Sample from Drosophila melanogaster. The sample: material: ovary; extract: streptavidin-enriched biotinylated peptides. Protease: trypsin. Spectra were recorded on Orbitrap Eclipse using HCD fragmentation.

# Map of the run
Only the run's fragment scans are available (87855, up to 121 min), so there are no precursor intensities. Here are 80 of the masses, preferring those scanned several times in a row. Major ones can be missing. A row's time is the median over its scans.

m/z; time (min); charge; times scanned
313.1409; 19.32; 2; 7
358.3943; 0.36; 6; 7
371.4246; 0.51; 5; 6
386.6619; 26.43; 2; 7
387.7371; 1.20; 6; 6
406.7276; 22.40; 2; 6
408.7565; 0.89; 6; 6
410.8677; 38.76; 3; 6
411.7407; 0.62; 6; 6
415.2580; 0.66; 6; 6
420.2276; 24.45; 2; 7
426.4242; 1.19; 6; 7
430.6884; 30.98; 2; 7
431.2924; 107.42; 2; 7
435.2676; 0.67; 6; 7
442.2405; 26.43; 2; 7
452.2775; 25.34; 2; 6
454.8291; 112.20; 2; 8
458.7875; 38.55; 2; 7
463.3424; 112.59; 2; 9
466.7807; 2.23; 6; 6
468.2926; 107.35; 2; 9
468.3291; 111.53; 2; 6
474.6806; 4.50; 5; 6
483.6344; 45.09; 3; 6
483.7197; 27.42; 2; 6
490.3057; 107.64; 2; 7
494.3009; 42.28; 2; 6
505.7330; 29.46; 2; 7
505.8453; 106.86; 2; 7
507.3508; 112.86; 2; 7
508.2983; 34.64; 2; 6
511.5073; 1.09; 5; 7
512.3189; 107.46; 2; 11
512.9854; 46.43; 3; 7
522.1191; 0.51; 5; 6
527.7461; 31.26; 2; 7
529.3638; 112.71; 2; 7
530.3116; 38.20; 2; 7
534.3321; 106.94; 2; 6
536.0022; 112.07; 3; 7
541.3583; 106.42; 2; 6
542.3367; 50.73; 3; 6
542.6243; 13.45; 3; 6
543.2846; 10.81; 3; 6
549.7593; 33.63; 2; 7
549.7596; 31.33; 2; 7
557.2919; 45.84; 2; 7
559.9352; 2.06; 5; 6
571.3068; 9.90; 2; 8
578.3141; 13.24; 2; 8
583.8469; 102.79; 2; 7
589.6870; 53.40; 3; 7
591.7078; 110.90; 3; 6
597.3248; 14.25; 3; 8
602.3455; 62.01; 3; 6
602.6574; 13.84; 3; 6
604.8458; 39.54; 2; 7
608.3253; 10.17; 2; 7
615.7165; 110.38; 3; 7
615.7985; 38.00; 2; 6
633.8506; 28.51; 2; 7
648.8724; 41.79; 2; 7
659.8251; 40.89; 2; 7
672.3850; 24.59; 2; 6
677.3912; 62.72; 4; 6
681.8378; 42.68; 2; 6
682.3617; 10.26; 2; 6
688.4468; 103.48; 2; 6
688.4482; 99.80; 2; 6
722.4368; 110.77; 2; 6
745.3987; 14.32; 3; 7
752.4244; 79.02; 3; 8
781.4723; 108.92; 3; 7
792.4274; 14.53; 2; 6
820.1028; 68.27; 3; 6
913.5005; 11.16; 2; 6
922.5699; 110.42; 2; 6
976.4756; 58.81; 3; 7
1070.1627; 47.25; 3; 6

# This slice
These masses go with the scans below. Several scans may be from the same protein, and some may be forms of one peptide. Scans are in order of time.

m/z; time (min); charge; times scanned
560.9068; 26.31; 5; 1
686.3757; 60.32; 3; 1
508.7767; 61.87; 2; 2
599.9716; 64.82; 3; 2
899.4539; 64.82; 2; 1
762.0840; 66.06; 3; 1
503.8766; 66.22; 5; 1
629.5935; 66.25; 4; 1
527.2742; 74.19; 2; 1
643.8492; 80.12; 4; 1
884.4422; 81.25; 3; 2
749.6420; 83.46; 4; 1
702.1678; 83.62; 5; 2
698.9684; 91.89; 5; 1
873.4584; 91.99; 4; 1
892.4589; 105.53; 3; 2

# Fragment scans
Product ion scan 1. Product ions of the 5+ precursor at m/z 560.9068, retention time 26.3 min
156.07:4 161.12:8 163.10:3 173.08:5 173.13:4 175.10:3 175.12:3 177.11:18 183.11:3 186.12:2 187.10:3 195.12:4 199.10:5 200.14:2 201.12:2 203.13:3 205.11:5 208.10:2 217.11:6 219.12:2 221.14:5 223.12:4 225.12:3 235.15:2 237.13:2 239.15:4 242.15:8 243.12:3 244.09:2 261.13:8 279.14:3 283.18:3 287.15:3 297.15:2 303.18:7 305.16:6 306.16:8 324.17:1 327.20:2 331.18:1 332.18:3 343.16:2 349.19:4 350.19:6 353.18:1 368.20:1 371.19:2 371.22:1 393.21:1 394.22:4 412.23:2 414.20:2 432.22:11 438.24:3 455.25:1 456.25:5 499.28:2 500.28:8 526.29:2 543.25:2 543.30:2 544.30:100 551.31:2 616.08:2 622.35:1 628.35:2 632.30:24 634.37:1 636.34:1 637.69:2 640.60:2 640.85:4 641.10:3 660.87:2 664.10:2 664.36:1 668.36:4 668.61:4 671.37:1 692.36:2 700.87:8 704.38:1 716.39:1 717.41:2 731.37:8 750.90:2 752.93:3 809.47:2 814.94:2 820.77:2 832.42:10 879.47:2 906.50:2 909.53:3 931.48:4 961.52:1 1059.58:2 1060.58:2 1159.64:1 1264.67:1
Fragment matches: 175.12 = y1 +R, 303.18 = y3 +GA, 432.22 = y4 +E, 632.30 = y6 +AE, 731.37 = y7 +V, 832.42 = y8 +T, 931.48 = y9 +V, 1059.58 = y10 +K, 700.87 = y13^2 +HGF, 820.77 = y22^3, 242.15 = b2 +LQ, 543.25 = y5-H2O, 225.12 = b2-NH3, 327.20 = int NLV, 343.16 = int QVD
Peptide: LQVDQAKYKNLVHGFKVTVAEEGAR - 99%

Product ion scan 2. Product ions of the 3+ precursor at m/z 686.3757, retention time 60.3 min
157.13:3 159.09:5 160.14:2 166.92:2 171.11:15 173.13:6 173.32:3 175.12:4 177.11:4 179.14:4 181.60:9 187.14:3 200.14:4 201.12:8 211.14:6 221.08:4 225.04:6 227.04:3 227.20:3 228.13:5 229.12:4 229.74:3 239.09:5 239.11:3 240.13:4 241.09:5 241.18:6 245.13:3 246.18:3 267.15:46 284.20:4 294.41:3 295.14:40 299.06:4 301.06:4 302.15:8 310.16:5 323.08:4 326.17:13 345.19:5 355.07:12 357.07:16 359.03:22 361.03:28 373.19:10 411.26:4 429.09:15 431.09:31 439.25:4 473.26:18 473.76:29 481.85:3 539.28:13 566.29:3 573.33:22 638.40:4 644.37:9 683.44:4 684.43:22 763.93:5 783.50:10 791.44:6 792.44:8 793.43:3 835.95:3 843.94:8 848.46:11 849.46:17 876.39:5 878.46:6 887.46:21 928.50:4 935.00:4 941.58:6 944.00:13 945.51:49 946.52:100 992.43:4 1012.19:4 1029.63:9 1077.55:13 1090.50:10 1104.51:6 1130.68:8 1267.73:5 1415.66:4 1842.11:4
Fragment matches: 246.18 = y2 +VK, 684.43 = y6, 783.50 = y7 +V, 1029.63 = y9 +FV, 1130.68 = y10 +T, 1267.73 = y11 +H, 763.93 = y14^2 +GTT, 843.94 = y15^2 +C[Carbamidomethyl], 887.46 = y16^2 +S, 944.00 = y17^2 +L, 171.11 = b2 +GI, 284.20 = b3 +L, 878.46 = y16-H2O^2, 935.00 = y17-H2O^2
Peptide: GILSC[Carbamidomethyl]GTTHTFVVPLDLVK - 99%

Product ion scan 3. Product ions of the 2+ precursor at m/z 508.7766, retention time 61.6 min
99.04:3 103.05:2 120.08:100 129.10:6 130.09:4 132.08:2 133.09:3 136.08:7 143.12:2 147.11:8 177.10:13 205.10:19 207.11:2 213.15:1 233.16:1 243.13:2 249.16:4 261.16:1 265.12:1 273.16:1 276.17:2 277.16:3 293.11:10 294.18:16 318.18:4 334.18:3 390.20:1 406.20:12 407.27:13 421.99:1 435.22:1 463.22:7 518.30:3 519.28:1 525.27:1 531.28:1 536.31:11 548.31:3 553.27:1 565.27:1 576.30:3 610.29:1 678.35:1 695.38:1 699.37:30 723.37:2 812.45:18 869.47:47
Fragment matches: 147.11 = y1 +K, 294.18 = y2 +F, 407.27 = y3 +L, 536.31 = y4 +E, 699.37 = y5 +Y, 812.45 = y6 +L, 869.47 = y7 +G, 205.10 = b2 +FG, 318.18 = b3 +L, 610.29 = b5 +YE, 723.37 = b6 +L, 129.10 = y1-H2O, 130.09 = y1-NH3, 276.17 = y2-H2O, 277.16 = y2-NH3, 518.30 = y4-H2O, 519.28 = y4-NH3, 177.10 = a2, 695.38 = a6, 233.16 = int LF-CO, 243.13 = int EL, 261.16 = int LF, 265.12 = int YE-CO, 293.11 = int YE, 334.18 = int GLY, 390.20 = int ELF, 406.20 = int LYE, 463.22 = int GLYE, 553.27 = int YELF, 120.08 = F immonium, 136.08 = Y immonium
Peptide: FGLYELFK - 99%

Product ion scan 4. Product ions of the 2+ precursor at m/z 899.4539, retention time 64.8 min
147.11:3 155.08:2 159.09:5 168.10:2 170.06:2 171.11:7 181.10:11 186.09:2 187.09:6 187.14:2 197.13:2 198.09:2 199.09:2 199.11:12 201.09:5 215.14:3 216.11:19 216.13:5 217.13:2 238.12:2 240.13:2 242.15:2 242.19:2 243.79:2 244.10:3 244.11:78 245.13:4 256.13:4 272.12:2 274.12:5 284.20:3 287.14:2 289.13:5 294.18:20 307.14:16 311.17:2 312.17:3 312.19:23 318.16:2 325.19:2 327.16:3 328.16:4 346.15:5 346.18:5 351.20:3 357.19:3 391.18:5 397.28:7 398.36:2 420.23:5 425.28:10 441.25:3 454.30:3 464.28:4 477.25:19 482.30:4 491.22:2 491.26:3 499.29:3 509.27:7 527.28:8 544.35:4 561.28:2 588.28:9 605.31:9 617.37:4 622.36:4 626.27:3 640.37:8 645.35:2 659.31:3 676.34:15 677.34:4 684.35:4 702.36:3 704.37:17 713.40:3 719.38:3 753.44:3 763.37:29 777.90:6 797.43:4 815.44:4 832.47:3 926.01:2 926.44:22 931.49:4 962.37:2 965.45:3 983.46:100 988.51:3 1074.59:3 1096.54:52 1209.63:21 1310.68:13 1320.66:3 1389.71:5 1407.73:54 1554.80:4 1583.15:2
Fragment matches: 147.11 = y1 +K, 307.14 = y2 +C[Carbamidomethyl], 420.23 = y3 +L, 477.25 = y4 +G, 605.31 = y5 +Q, 676.34 = y6 +A, 763.37 = y7 +S, 926.44 = y8 +Y, 983.46 = y9 +G, 1096.54 = y10 +L, 1209.63 = y11 +L, 1310.68 = y12 +T, 1407.73 = y13 +P, 704.37 = y13^2, 1554.80 = y14 +F, 777.90 = y14^2, 244.11 = b2 +GW, 391.18 = b3 +F, 702.36 = b6 +PTL, 815.44 = b7 +L, 289.13 = y2-H2O, 588.28 = y5-NH3, 659.31 = y6-NH3, 965.45 = y9-H2O, 1389.71 = y13-H2O, 684.35 = b6-H2O, 797.43 = b7-H2O, 216.11 = a2, 171.11 = int LG, 181.10 = int PT-H2O, 186.09 = int QG, 187.14 = int TL-CO, 197.13 = int TL-H2O, 199.11 = int PT, 215.14 = int TL, 217.13 = int FP-CO, 245.13 = int FP, 274.12 = int LC[Carbamidomethyl], 284.20 = int LLG, 287.14 = int SAQ, 294.18 = int PTL-H2O, 312.19 = int PTL, 328.16 = int FPT-H2O, 346.18 = int FPT, 425.28 = int PTLL, 482.30 = int PTLLG, 159.09 = W immonium
Peptide: GWFPTLLGYSAQGLC[Carbamidomethyl]K - 99%

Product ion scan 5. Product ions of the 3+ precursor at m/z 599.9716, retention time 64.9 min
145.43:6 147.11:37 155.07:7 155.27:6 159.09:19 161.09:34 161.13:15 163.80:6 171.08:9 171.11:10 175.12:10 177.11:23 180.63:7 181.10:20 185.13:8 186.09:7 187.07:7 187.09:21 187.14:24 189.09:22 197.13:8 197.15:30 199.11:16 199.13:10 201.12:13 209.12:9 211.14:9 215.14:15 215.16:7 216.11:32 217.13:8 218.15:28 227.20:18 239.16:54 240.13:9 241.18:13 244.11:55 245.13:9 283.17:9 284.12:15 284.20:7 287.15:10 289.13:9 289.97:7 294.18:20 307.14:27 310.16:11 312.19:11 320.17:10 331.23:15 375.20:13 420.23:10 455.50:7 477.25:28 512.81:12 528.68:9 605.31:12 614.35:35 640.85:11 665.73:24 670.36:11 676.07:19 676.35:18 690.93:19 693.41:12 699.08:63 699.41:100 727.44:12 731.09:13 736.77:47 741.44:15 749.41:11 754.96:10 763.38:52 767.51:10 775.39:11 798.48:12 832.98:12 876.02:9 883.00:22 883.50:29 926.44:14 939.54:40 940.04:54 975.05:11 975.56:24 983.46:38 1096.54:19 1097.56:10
Same neutral mass as scan 4, at another charge and at about the same time. Recurring here: that scan's y3, y4, y5, y6, y7, y8, y9 and y10.
Fragment matches: 147.11 = y1 +K, 307.14 = y2 +C[Carbamidomethyl], 420.23 = y3 +L, 477.25 = y4 +G, 605.31 = y5 +Q, 676.35 = y6 +A, 763.38 = y7 +S, 926.44 = y8 +Y, 983.46 = y9 +G, 1096.54 = y10 +L, 244.11 = b2 +GW, 289.13 = y2-H2O, 216.11 = a2, 284.20 = int LLG, 294.18 = int PTL-H2O, 312.19 = int PTL, 159.09 = W immonium
Peptide: GWFPTLLGYSAQGLC[Carbamidomethyl]K - 99%

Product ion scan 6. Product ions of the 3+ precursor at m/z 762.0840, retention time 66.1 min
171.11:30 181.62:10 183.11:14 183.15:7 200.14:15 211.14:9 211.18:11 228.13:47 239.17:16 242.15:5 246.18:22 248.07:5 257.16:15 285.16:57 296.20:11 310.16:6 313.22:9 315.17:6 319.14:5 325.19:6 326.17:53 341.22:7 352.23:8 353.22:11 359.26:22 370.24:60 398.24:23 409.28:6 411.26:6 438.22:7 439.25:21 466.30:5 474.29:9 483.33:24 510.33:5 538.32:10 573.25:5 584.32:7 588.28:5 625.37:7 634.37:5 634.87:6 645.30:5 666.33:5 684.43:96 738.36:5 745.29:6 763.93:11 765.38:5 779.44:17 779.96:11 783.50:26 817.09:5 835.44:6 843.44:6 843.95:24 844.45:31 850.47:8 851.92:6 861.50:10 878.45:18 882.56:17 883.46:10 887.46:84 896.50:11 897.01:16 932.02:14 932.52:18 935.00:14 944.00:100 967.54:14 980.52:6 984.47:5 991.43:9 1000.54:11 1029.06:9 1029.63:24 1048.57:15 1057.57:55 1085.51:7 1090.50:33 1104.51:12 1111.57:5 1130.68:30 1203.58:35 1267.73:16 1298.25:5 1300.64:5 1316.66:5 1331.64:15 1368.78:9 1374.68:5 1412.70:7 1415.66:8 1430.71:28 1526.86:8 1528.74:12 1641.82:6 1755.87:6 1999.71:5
Against scan 2, the neutral mass is about 227.12 Da heavier. Shared peaks include scan 2's y7, y9, y10, y11, y14^2, y15^2, y16^2 and y17^2.
Fragment matches: 246.18 = y2 +VK, 359.26 = y3 +L, 474.29 = y4 +D, 684.43 = y6 +PL, 783.50 = y7 +V, 882.56 = y8 +V, 1029.63 = y9 +F, 1130.68 = y10 +T, 1267.73 = y11 +H, 634.37 = y11^2, 1368.78 = y12 +T, 1526.86 = y14 +GT, 763.93 = y14^2, 843.95 = y15^2 +C[Carbamidomethyl], 887.46 = y16^2 +S, 944.00 = y17^2 +L, 1000.54 = y18^2 +I, 1029.06 = y19^2 +G, 1057.57 = y20^2 +G, 171.11 = b2 +GI, 228.13 = b3 +G, 285.16 = b4 +G, 398.24 = b5 +I, 625.37 = y11-H2O^2, 835.44 = y15-NH3^2, 878.45 = y16-H2O^2, 935.00 = y17-H2O^2, 1048.57 = y20-H2O^2, 200.14 = a3, 257.16 = a4, 370.24 = a5, 183.15 = int PL-CO, 211.14 = int PL, 248.07 = int SC[Carbamidomethyl], 296.20 = int VVP, 326.17 = int PLD, 341.22 = int IGGI, 409.28 = int VVPL, 439.25 = int PLDL, 538.32 = int PLDLV, 844.45 = y15^2 iso1
Peptide: GIGGILSC[Carbamidomethyl]GTTHTFVVPLDLVK - 99%

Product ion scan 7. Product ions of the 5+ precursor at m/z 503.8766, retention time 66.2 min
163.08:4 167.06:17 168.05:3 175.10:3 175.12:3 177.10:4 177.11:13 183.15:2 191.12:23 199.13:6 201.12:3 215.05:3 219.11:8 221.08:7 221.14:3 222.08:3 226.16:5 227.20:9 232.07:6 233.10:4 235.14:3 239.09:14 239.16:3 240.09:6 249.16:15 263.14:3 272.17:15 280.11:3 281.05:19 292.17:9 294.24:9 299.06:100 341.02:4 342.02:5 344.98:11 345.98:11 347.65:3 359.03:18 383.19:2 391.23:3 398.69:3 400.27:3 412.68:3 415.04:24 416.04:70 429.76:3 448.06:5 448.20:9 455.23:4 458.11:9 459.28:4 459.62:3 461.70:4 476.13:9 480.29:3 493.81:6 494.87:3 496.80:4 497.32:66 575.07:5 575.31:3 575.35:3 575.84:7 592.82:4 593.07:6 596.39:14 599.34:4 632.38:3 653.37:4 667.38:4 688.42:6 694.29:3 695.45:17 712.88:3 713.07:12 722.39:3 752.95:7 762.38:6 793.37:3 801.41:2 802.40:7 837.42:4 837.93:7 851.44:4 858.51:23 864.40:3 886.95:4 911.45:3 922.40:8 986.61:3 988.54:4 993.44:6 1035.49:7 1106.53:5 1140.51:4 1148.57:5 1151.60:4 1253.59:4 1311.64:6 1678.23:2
Fragment matches: 175.12 = y1 +R, 272.17 = y2 +P, 400.27 = y3 +K, 497.32 = y4 +P, 249.16 = y4^2, 596.39 = y5 +V, 695.45 = y6 +V, 858.51 = y7 +Y, 429.76 = y7^2, 986.61 = y8 +K, 493.81 = y8^2, 575.35 = y9^2 +Y, 688.42 = y11^2 +LL, 459.28 = y11^3, 752.95 = y12^2 +E, 713.07 = y17^3, 219.11 = b2 +FA, 1140.51 = b9, 1253.59 = b10 +L, 480.29 = y4-NH3, 191.12 = a2, 391.23 = int KYV, 455.23 = int YKY
Peptide: FAC[Carbamidomethyl]FERTVELLYKYVVPKPR - 99%

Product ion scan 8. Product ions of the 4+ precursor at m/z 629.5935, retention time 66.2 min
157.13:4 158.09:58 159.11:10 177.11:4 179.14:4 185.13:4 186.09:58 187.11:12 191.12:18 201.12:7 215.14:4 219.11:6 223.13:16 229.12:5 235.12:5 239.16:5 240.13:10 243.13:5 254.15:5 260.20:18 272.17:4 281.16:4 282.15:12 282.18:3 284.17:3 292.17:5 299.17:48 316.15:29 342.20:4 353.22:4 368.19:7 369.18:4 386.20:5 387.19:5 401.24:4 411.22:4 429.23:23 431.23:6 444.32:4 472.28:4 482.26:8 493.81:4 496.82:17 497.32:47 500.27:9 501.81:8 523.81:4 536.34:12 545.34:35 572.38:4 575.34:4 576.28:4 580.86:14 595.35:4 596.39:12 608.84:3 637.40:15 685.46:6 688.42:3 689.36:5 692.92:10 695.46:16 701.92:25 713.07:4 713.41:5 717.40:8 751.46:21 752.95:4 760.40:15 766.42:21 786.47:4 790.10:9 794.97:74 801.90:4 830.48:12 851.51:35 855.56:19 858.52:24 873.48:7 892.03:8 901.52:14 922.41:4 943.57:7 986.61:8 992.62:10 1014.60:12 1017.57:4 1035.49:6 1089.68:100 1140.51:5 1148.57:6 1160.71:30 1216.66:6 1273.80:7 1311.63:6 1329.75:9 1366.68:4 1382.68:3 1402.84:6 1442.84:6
Same neutral mass as scan 7, in a different charge state and at about the same time. Shared peaks include that scan's y6, y7, y8, y8^2, y9^2, y11^2, y12^2 and y17^3.
Fragment matches: 272.17 = y2 +PR, 497.32 = y4 +PK, 596.39 = y5 +V, 695.46 = y6 +V, 858.52 = y7 +Y, 986.61 = y8 +K, 493.81 = y8^2, 575.34 = y9^2 +Y, 688.42 = y11^2 +LL, 752.95 = y12^2 +E, 713.07 = y17^3, 766.42 = y18^3 +C[Carbamidomethyl], 790.10 = y19^3 +A, 219.11 = b2 +FA, 1140.51 = b9, 1366.68 = b11 +LL, 158.09 = y1-NH3, 191.12 = a2, 342.20 = int VEL, 713.41 = y17^3 iso1
Peptide: FAC[Carbamidomethyl]FERTVELLYKYVVPKPR - 99%
Apparently also in the isolation window: NAISVEIAPHGLLQAILK, charge 3, m/z 629.71; its peaks: 186.09 = b2, 260.20 = y2, 299.17 = b3, 386.20 = b4, 444.32 = y4, 572.38 = y5, 685.46 = y6, 855.56 = y8, 992.62 = y9, 1089.68 = y10, 1160.71 = y11, 1273.80 = y12, 1402.84 = y13

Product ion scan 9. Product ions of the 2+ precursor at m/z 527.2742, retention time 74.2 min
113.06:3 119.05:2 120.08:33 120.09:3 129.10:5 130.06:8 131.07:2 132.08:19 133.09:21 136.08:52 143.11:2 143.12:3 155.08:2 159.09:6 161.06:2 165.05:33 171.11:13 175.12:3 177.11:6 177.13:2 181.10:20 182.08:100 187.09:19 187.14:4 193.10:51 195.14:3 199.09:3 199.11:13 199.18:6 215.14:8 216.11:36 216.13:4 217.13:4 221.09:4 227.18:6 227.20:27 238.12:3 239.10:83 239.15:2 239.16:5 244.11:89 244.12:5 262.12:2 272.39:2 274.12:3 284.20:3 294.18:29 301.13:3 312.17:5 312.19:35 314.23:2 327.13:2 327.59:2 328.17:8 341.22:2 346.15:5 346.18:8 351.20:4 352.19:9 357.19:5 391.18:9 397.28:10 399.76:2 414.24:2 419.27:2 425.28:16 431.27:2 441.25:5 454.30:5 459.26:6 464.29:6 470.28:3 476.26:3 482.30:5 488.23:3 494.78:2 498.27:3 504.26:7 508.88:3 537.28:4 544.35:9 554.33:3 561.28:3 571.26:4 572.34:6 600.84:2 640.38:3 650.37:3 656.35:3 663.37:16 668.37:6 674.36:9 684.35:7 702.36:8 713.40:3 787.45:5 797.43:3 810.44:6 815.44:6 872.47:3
Against scan 5, this peptide measures about 744.36 Da lighter. Recurring here: scan 5's b2. Moved by the same mass: that scan's y8 to 182.08 (y1 here), y9 to 239.10 (y2 here), y10 to 352.19 (y3 here).
Fragment matches: 182.08 = y1 +Y, 239.10 = y2 +G, 352.19 = y3 +L, 663.37 = y6 +PTL, 810.44 = y7 +F, 244.11 = b2 +GW, 391.18 = b3 +F, 488.23 = b4 +P, 702.36 = b6 +TL, 815.44 = b7 +L, 872.47 = b8 +G, 221.09 = y2-H2O, 571.26 = b5-H2O, 684.35 = b6-H2O, 797.43 = b7-H2O, 216.11 = a2, 674.36 = a6, 787.45 = a7, 143.12 = int LG-CO, 171.11 = int LG, 181.10 = int PT-H2O, 187.14 = int TL-CO, 199.11 = int PT, 199.18 = int LL-CO, 215.14 = int TL, 227.18 = int LL, 284.20 = int LLG, 294.18 = int PTL-H2O, 312.19 = int PTL, 328.17 = int FPT-H2O, 346.18 = int FPT, 425.28 = int PTLL, 459.26 = int FPTL, 482.30 = int PTLLG, 120.08 = F immonium, 136.08 = Y immonium, 159.09 = W immonium
Peptide: GWFPTLLGY - 99%

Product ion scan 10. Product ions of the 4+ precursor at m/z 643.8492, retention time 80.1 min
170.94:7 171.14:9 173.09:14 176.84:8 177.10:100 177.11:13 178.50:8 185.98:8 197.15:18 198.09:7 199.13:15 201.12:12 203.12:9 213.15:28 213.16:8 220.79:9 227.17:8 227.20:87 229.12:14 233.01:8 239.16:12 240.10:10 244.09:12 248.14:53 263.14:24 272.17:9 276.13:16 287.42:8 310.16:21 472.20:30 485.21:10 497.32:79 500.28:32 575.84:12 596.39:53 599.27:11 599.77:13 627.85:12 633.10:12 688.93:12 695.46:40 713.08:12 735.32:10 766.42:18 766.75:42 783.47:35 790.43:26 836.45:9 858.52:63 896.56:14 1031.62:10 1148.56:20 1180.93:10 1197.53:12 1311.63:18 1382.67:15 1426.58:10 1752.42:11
Fragment matches: 272.17 = y2 +PR, 497.32 = y4 +PK, 596.39 = y5 +V, 695.46 = y6 +V, 858.52 = y7 +Y, 713.08 = y17^3, 766.42 = y18^3 +C[Carbamidomethyl], 276.13 = b2 +[Carbamidomethyl]-FA, 485.21 = b7^2, 1197.53 = b9 +VE, 599.27 = b9^2, 177.10 = a1, 248.14 = a2, 599.77 = b9^2 iso1, 766.75 = y18^3 iso1
Peptide: [Carbamidomethyl]-FAC[Carbamidomethyl]FERTVELLYKYVVPKPR - 35% or something unlisted - 65%

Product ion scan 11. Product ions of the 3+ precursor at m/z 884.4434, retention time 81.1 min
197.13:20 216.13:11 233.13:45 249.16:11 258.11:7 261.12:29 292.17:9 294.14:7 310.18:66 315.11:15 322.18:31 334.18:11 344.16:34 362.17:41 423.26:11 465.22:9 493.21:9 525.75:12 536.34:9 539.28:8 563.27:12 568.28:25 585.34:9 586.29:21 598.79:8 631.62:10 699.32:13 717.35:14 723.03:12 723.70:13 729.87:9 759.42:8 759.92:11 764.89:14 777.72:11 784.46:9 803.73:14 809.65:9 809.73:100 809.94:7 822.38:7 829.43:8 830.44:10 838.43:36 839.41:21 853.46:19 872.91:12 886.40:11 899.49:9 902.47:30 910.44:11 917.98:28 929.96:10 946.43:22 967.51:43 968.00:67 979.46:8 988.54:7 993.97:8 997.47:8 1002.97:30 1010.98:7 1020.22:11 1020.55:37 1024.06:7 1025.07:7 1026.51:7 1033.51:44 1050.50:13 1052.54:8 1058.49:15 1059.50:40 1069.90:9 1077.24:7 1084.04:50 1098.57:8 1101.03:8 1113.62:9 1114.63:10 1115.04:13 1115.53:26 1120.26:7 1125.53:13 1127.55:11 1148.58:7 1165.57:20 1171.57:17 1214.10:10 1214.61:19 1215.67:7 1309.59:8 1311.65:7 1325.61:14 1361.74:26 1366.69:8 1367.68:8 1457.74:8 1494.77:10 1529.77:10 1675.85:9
Fragment matches: 310.18 = y2 +YK, 423.26 = y3 +L, 536.34 = y4 +L, 1457.74 = y11, 764.89 = y12^2 +A, 1675.85 = y13 +F, 838.43 = y13^2, 902.47 = y14^2 +K, 968.00 = y15^2 +M, 1033.51 = y16^2 +M, 1084.04 = y17^2 +T, 1165.57 = y18^2 +Y, 1214.10 = y19^2 +P, 809.73 = y19^3, 322.18 = b3 +[Gln->pyro-Glu]-QIP, 586.29 = b5 +YT, 993.97 = b16^2, 1058.49 = b17^2 +E, 1115.04 = b18^2 +L, 1171.57 = b19^2 +L, 292.17 = y2-H2O, 829.43 = y13-H2O^2, 568.28 = b5-H2O, 699.32 = b6-H2O, 197.13 = a2, 344.16 = int PYT-H2O, 362.17 = int PYT, 493.21 = int PYTM, 1115.53 = b18^2 iso1, 1214.61 = y19^2 iso1
Peptide: [Gln->pyro-Glu]-QIPYTMMKFAC[Carbamidomethyl]FERTVELLYK - 99%

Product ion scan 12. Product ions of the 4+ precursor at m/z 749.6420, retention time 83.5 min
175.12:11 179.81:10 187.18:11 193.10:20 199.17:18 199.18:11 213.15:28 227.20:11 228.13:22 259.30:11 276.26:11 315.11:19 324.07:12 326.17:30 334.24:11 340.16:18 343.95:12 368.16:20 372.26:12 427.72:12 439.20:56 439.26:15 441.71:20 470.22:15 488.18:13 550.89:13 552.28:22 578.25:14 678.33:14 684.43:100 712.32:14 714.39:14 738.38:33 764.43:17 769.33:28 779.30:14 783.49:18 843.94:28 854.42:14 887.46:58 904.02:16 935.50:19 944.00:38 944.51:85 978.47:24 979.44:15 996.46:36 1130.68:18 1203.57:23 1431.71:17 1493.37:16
Fragment matches: 684.43 = y6, 783.49 = y7 +V, 1130.68 = y10 +TFV, 843.94 = y15^2, 887.46 = y16^2 +S, 944.00 = y17^2 +L, 368.16 = b2 +[Carbamidomethyl]-YF, 439.20 = b3 +A, 552.28 = b4 +L, 712.32 = b5 +C[Carbamidomethyl], 769.33 = b6 +G, 996.46 = b9 +IGG, 935.50 = y17-NH3^2, 193.10 = a1, 340.16 = a2, 228.13 = int GIG, 326.17 = int PLD, 439.26 = int PLDL, 944.51 = y17^2 iso1
Peptide: [Carbamidomethyl]-YFALC[Carbamidomethyl]GIGGILSC[Carbamidomethyl]GTTHTFVVPLDLVK - 40% or something unlisted - 60%

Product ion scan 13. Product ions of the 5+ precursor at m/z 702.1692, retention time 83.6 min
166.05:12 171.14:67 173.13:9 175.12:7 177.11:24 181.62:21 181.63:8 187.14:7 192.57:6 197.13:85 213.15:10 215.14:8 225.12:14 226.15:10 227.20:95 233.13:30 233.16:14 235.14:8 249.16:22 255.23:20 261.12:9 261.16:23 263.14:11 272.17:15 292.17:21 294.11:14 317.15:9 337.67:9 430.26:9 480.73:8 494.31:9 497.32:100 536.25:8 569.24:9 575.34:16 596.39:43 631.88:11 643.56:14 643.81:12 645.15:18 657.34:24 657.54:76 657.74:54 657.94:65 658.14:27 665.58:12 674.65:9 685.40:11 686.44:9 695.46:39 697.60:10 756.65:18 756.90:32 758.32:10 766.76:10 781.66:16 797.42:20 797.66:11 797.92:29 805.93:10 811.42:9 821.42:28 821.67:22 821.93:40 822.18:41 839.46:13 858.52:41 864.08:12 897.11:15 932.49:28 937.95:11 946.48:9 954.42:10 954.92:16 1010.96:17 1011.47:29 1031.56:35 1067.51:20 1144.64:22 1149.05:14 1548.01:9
Fragment matches: 175.12 = y1 +R, 272.17 = y2 +P, 497.32 = y4 +PK, 249.16 = y4^2, 596.39 = y5 +V, 695.46 = y6 +V, 858.52 = y7 +Y, 575.34 = y9^2 +YK, 631.88 = y10^2 +L, 657.34 = y26^5, 225.12 = b2 +[Gln->pyro-Glu]-QI, 197.13 = a2, 657.54 = y26^5 iso1, 657.74 = y26^5 iso2, 657.94 = y26^5 iso3
Peptide: [Gln->pyro-Glu]-QIPYTMM[Oxidation]KFAC[Carbamidomethyl]FERTVELLYKYVVPKPR - 45% or [Gln->pyro-Glu]-QIPYTM[Oxidation]MKFAC[Carbamidomethyl]FERTVELLYKYVVPKPR - 45%

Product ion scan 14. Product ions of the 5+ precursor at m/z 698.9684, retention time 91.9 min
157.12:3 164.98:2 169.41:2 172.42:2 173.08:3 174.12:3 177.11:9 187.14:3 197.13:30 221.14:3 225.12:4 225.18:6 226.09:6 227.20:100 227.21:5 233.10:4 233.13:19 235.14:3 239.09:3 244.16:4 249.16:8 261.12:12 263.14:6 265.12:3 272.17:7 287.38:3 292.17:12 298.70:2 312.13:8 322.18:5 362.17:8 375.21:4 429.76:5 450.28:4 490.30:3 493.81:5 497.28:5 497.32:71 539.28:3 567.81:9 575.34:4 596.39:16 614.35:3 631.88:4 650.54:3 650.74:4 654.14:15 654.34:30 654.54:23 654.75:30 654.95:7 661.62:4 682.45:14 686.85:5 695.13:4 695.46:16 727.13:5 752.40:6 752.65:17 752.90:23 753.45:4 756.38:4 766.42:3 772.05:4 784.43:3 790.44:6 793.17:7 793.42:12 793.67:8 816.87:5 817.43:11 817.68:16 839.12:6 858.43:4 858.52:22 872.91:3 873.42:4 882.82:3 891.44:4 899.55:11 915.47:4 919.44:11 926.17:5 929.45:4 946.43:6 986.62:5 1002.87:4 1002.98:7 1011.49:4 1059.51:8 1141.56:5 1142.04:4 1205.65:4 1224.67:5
Against scan 7, the neutral mass is about 975.46 Da heavier. Shared peaks include that scan's y4^2, y5, y6, y7, y7^2, y8, y8^2 and y9^2.
Fragment matches: 272.17 = y2 +PR, 497.32 = y4 +PK, 249.16 = y4^2, 596.39 = y5 +V, 298.70 = y5^2, 695.46 = y6 +V, 858.52 = y7 +Y, 429.76 = y7^2, 986.62 = y8 +K, 493.81 = y8^2, 575.34 = y9^2 +Y, 631.88 = y10^2 +L, 766.42 = y18^3, 839.12 = y20^3 +FA, 1002.87 = y24^3, 654.14 = y26^5 +PY, 225.12 = b2 +[Gln->pyro-Glu]-QI, 322.18 = b3 +P, 197.13 = a2, 490.30 = int KYVV, 654.34 = y26^5 iso1, 654.54 = y26^5 iso2, 654.75 = y26^5 iso3
Peptide: [Gln->pyro-Glu]-QIPYTMMKFAC[Carbamidomethyl]FERTVELLYKYVVPKPR - 90%
Apparently also in the isolation window: ITM[Oxidation]LSQGVSMLYSFFMPK, charge 3, m/z 699.35; its peaks: 244.16 = y2, 362.17 = b3, 375.21 = y3, 756.38 = y6, 919.44 = y7

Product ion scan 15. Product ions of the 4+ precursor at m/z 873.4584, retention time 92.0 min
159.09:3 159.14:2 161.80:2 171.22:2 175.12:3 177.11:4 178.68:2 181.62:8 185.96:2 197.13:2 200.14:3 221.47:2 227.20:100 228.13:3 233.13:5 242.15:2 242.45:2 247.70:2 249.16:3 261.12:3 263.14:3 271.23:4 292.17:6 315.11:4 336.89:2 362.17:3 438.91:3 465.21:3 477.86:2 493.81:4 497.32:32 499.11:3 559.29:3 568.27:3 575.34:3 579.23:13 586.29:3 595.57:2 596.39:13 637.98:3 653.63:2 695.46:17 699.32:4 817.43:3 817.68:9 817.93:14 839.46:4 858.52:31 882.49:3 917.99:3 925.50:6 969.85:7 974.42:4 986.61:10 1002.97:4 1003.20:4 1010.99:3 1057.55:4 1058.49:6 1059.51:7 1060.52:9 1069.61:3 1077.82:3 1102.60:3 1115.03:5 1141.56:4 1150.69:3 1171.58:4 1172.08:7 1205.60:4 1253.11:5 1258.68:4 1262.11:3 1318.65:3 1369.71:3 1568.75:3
Same neutral mass as scan 14, in a different charge state and at about the same time. The peaks in common include scan 14's y4, y4^2, y5, y6, y7, y8, y8^2 and y9^2.
Fragment matches: 175.12 = y1 +R, 497.32 = y4 +PKP, 249.16 = y4^2, 596.39 = y5 +V, 695.46 = y6 +V, 858.52 = y7 +Y, 986.61 = y8 +K, 493.81 = y8^2, 575.34 = y9^2 +Y, 925.50 = y22^3, 817.43 = y26^4, 586.29 = b5, 1058.49 = b17^2, 1115.03 = b18^2 +L, 1171.58 = b19^2 +L, 1253.11 = b20^2 +Y, 568.27 = b5-H2O, 699.32 = b6-H2O, 197.13 = a2, 362.17 = int PYT, 817.68 = y26^4 iso1, 817.93 = y26^4 iso2, 1172.08 = b19^2 iso1
Peptide: [Gln->pyro-Glu]-QIPYTMMKFAC[Carbamidomethyl]FERTVELLYKYVVPKPR - 90%

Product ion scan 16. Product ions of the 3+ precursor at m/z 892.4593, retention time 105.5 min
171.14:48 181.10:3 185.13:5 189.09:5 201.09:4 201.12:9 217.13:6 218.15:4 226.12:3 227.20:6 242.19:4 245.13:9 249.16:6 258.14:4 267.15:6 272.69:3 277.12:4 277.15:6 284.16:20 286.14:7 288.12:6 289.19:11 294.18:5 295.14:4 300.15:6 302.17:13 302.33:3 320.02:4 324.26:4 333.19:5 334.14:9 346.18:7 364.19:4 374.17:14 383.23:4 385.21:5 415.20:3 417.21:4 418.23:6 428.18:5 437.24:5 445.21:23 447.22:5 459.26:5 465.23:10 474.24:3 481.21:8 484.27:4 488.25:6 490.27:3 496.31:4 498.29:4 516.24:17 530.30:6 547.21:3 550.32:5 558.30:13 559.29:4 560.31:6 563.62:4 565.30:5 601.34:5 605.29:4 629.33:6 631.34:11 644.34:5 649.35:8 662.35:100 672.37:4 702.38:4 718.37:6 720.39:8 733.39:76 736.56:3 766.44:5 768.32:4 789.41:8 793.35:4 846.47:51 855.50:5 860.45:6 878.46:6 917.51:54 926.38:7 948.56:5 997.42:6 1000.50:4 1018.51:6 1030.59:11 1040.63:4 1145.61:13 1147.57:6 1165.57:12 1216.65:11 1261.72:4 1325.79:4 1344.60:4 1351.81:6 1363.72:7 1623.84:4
Fragment matches: 218.15 = y2 +AK, 289.19 = y3 +A, 418.23 = y4 +E, 565.30 = y5 +F, 662.35 = y6 +P, 733.39 = y7 +A, 846.47 = y8 +L, 917.51 = y9 +A, 459.26 = y9^2, 1030.59 = y10 +I, 1145.61 = y11 +D, 1216.65 = y12 +A, 1363.72 = y13 +F, 189.09 = b2 +TS, 302.17 = b3 +L, 465.23 = b4 +Y, 649.35 = b6 +LA, 720.39 = b7 +A, 878.46 = b9 +SA, 1165.57 = b12 +SAE, 201.12 = y2-NH3, 644.34 = y6-H2O, 284.16 = b3-H2O, 447.22 = b4-H2O, 560.31 = b5-H2O, 631.34 = b6-H2O, 702.38 = b7-H2O, 789.41 = b8-H2O, 860.45 = b9-H2O, 1018.51 = b11-H2O, 1147.57 = b12-H2O, 437.24 = a4, 185.13 = int LA, 201.09 = int AE, 217.13 = int PF-CO, 245.13 = int PF, 249.16 = int LY-CO, 267.15 = int FF-CO, 277.12 = int EF, 277.15 = int LY, 288.12 = int SAE, 295.14 = int FF, 300.15 = int ADI, 334.14 = int FAD, 346.18 = int SLY-H2O, 364.19 = int SLY, 374.17 = int PFE, 445.21 = int APFE, 481.21 = int FFAD, 516.24 = int PFEAA
Peptide: TSLYLAASASAEFFADIALAPFEAAK - 99%

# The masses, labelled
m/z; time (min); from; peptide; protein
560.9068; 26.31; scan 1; LQVDQAKYKNLVHGFKVTVAEEGAR; Mpcp2
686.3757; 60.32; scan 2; GILSC[Carbamidomethyl]GTTHTFVVPLDLVK; Mpcp2
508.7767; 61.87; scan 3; FGLYELFK; Mpcp2
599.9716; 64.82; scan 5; GWFPTLLGYSAQGLC[Carbamidomethyl]K; Mpcp2
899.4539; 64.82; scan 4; GWFPTLLGYSAQGLC[Carbamidomethyl]K; Mpcp2
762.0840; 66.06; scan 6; GIGGILSC[Carbamidomethyl]GTTHTFVVPLDLVK; Mpcp2
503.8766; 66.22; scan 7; FAC[Carbamidomethyl]FERTVELLYKYVVPKPR; Mpcp2
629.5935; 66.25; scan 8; FAC[Carbamidomethyl]FERTVELLYKYVVPKPR; Mpcp2
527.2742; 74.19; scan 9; GWFPTLLGY; Mpcp2
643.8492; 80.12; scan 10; [Carbamidomethyl]-FAC[Carbamidomethyl]FERTVELLYKYVVPKPR (only a guess); Mpcp2, if the peptide is right
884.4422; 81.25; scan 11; [Gln->pyro-Glu]-QIPYTMMKFAC[Carbamidomethyl]FERTVELLYK; Mpcp2
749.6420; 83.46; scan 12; [Carbamidomethyl]-YFALC[Carbamidomethyl]GIGGILSC[Carbamidomethyl]GTTHTFVVPLDLVK (only a guess); Mpcp2, if the peptide is right
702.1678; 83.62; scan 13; [Gln->pyro-Glu]-QIPYTMM[Oxidation]KFAC[Carbamidomethyl]FERTVELLYKYVVPKPR (site uncertain); Mpcp2
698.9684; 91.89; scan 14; [Gln->pyro-Glu]-QIPYTMMKFAC[Carbamidomethyl]FERTVELLYKYVVPKPR; Mpcp2
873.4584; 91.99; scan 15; [Gln->pyro-Glu]-QIPYTMMKFAC[Carbamidomethyl]FERTVELLYKYVVPKPR; Mpcp2
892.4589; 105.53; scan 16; TSLYLAASASAEFFADIALAPFEAAK; Mpcp2

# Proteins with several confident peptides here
- Scans 1, 2, 3, 4, 5, 6, 7, 8, 9, 11, 13, 14, 15 and 16: 10 peptides of Phosphate carrier protein, mitochondrial (Mpcp2, Q0E8E8). These scans cover residues 66-87, 90-114, 119-142, 159-184 and 224-251 of its 356 residues. Scans 10 and 12 may belong here too.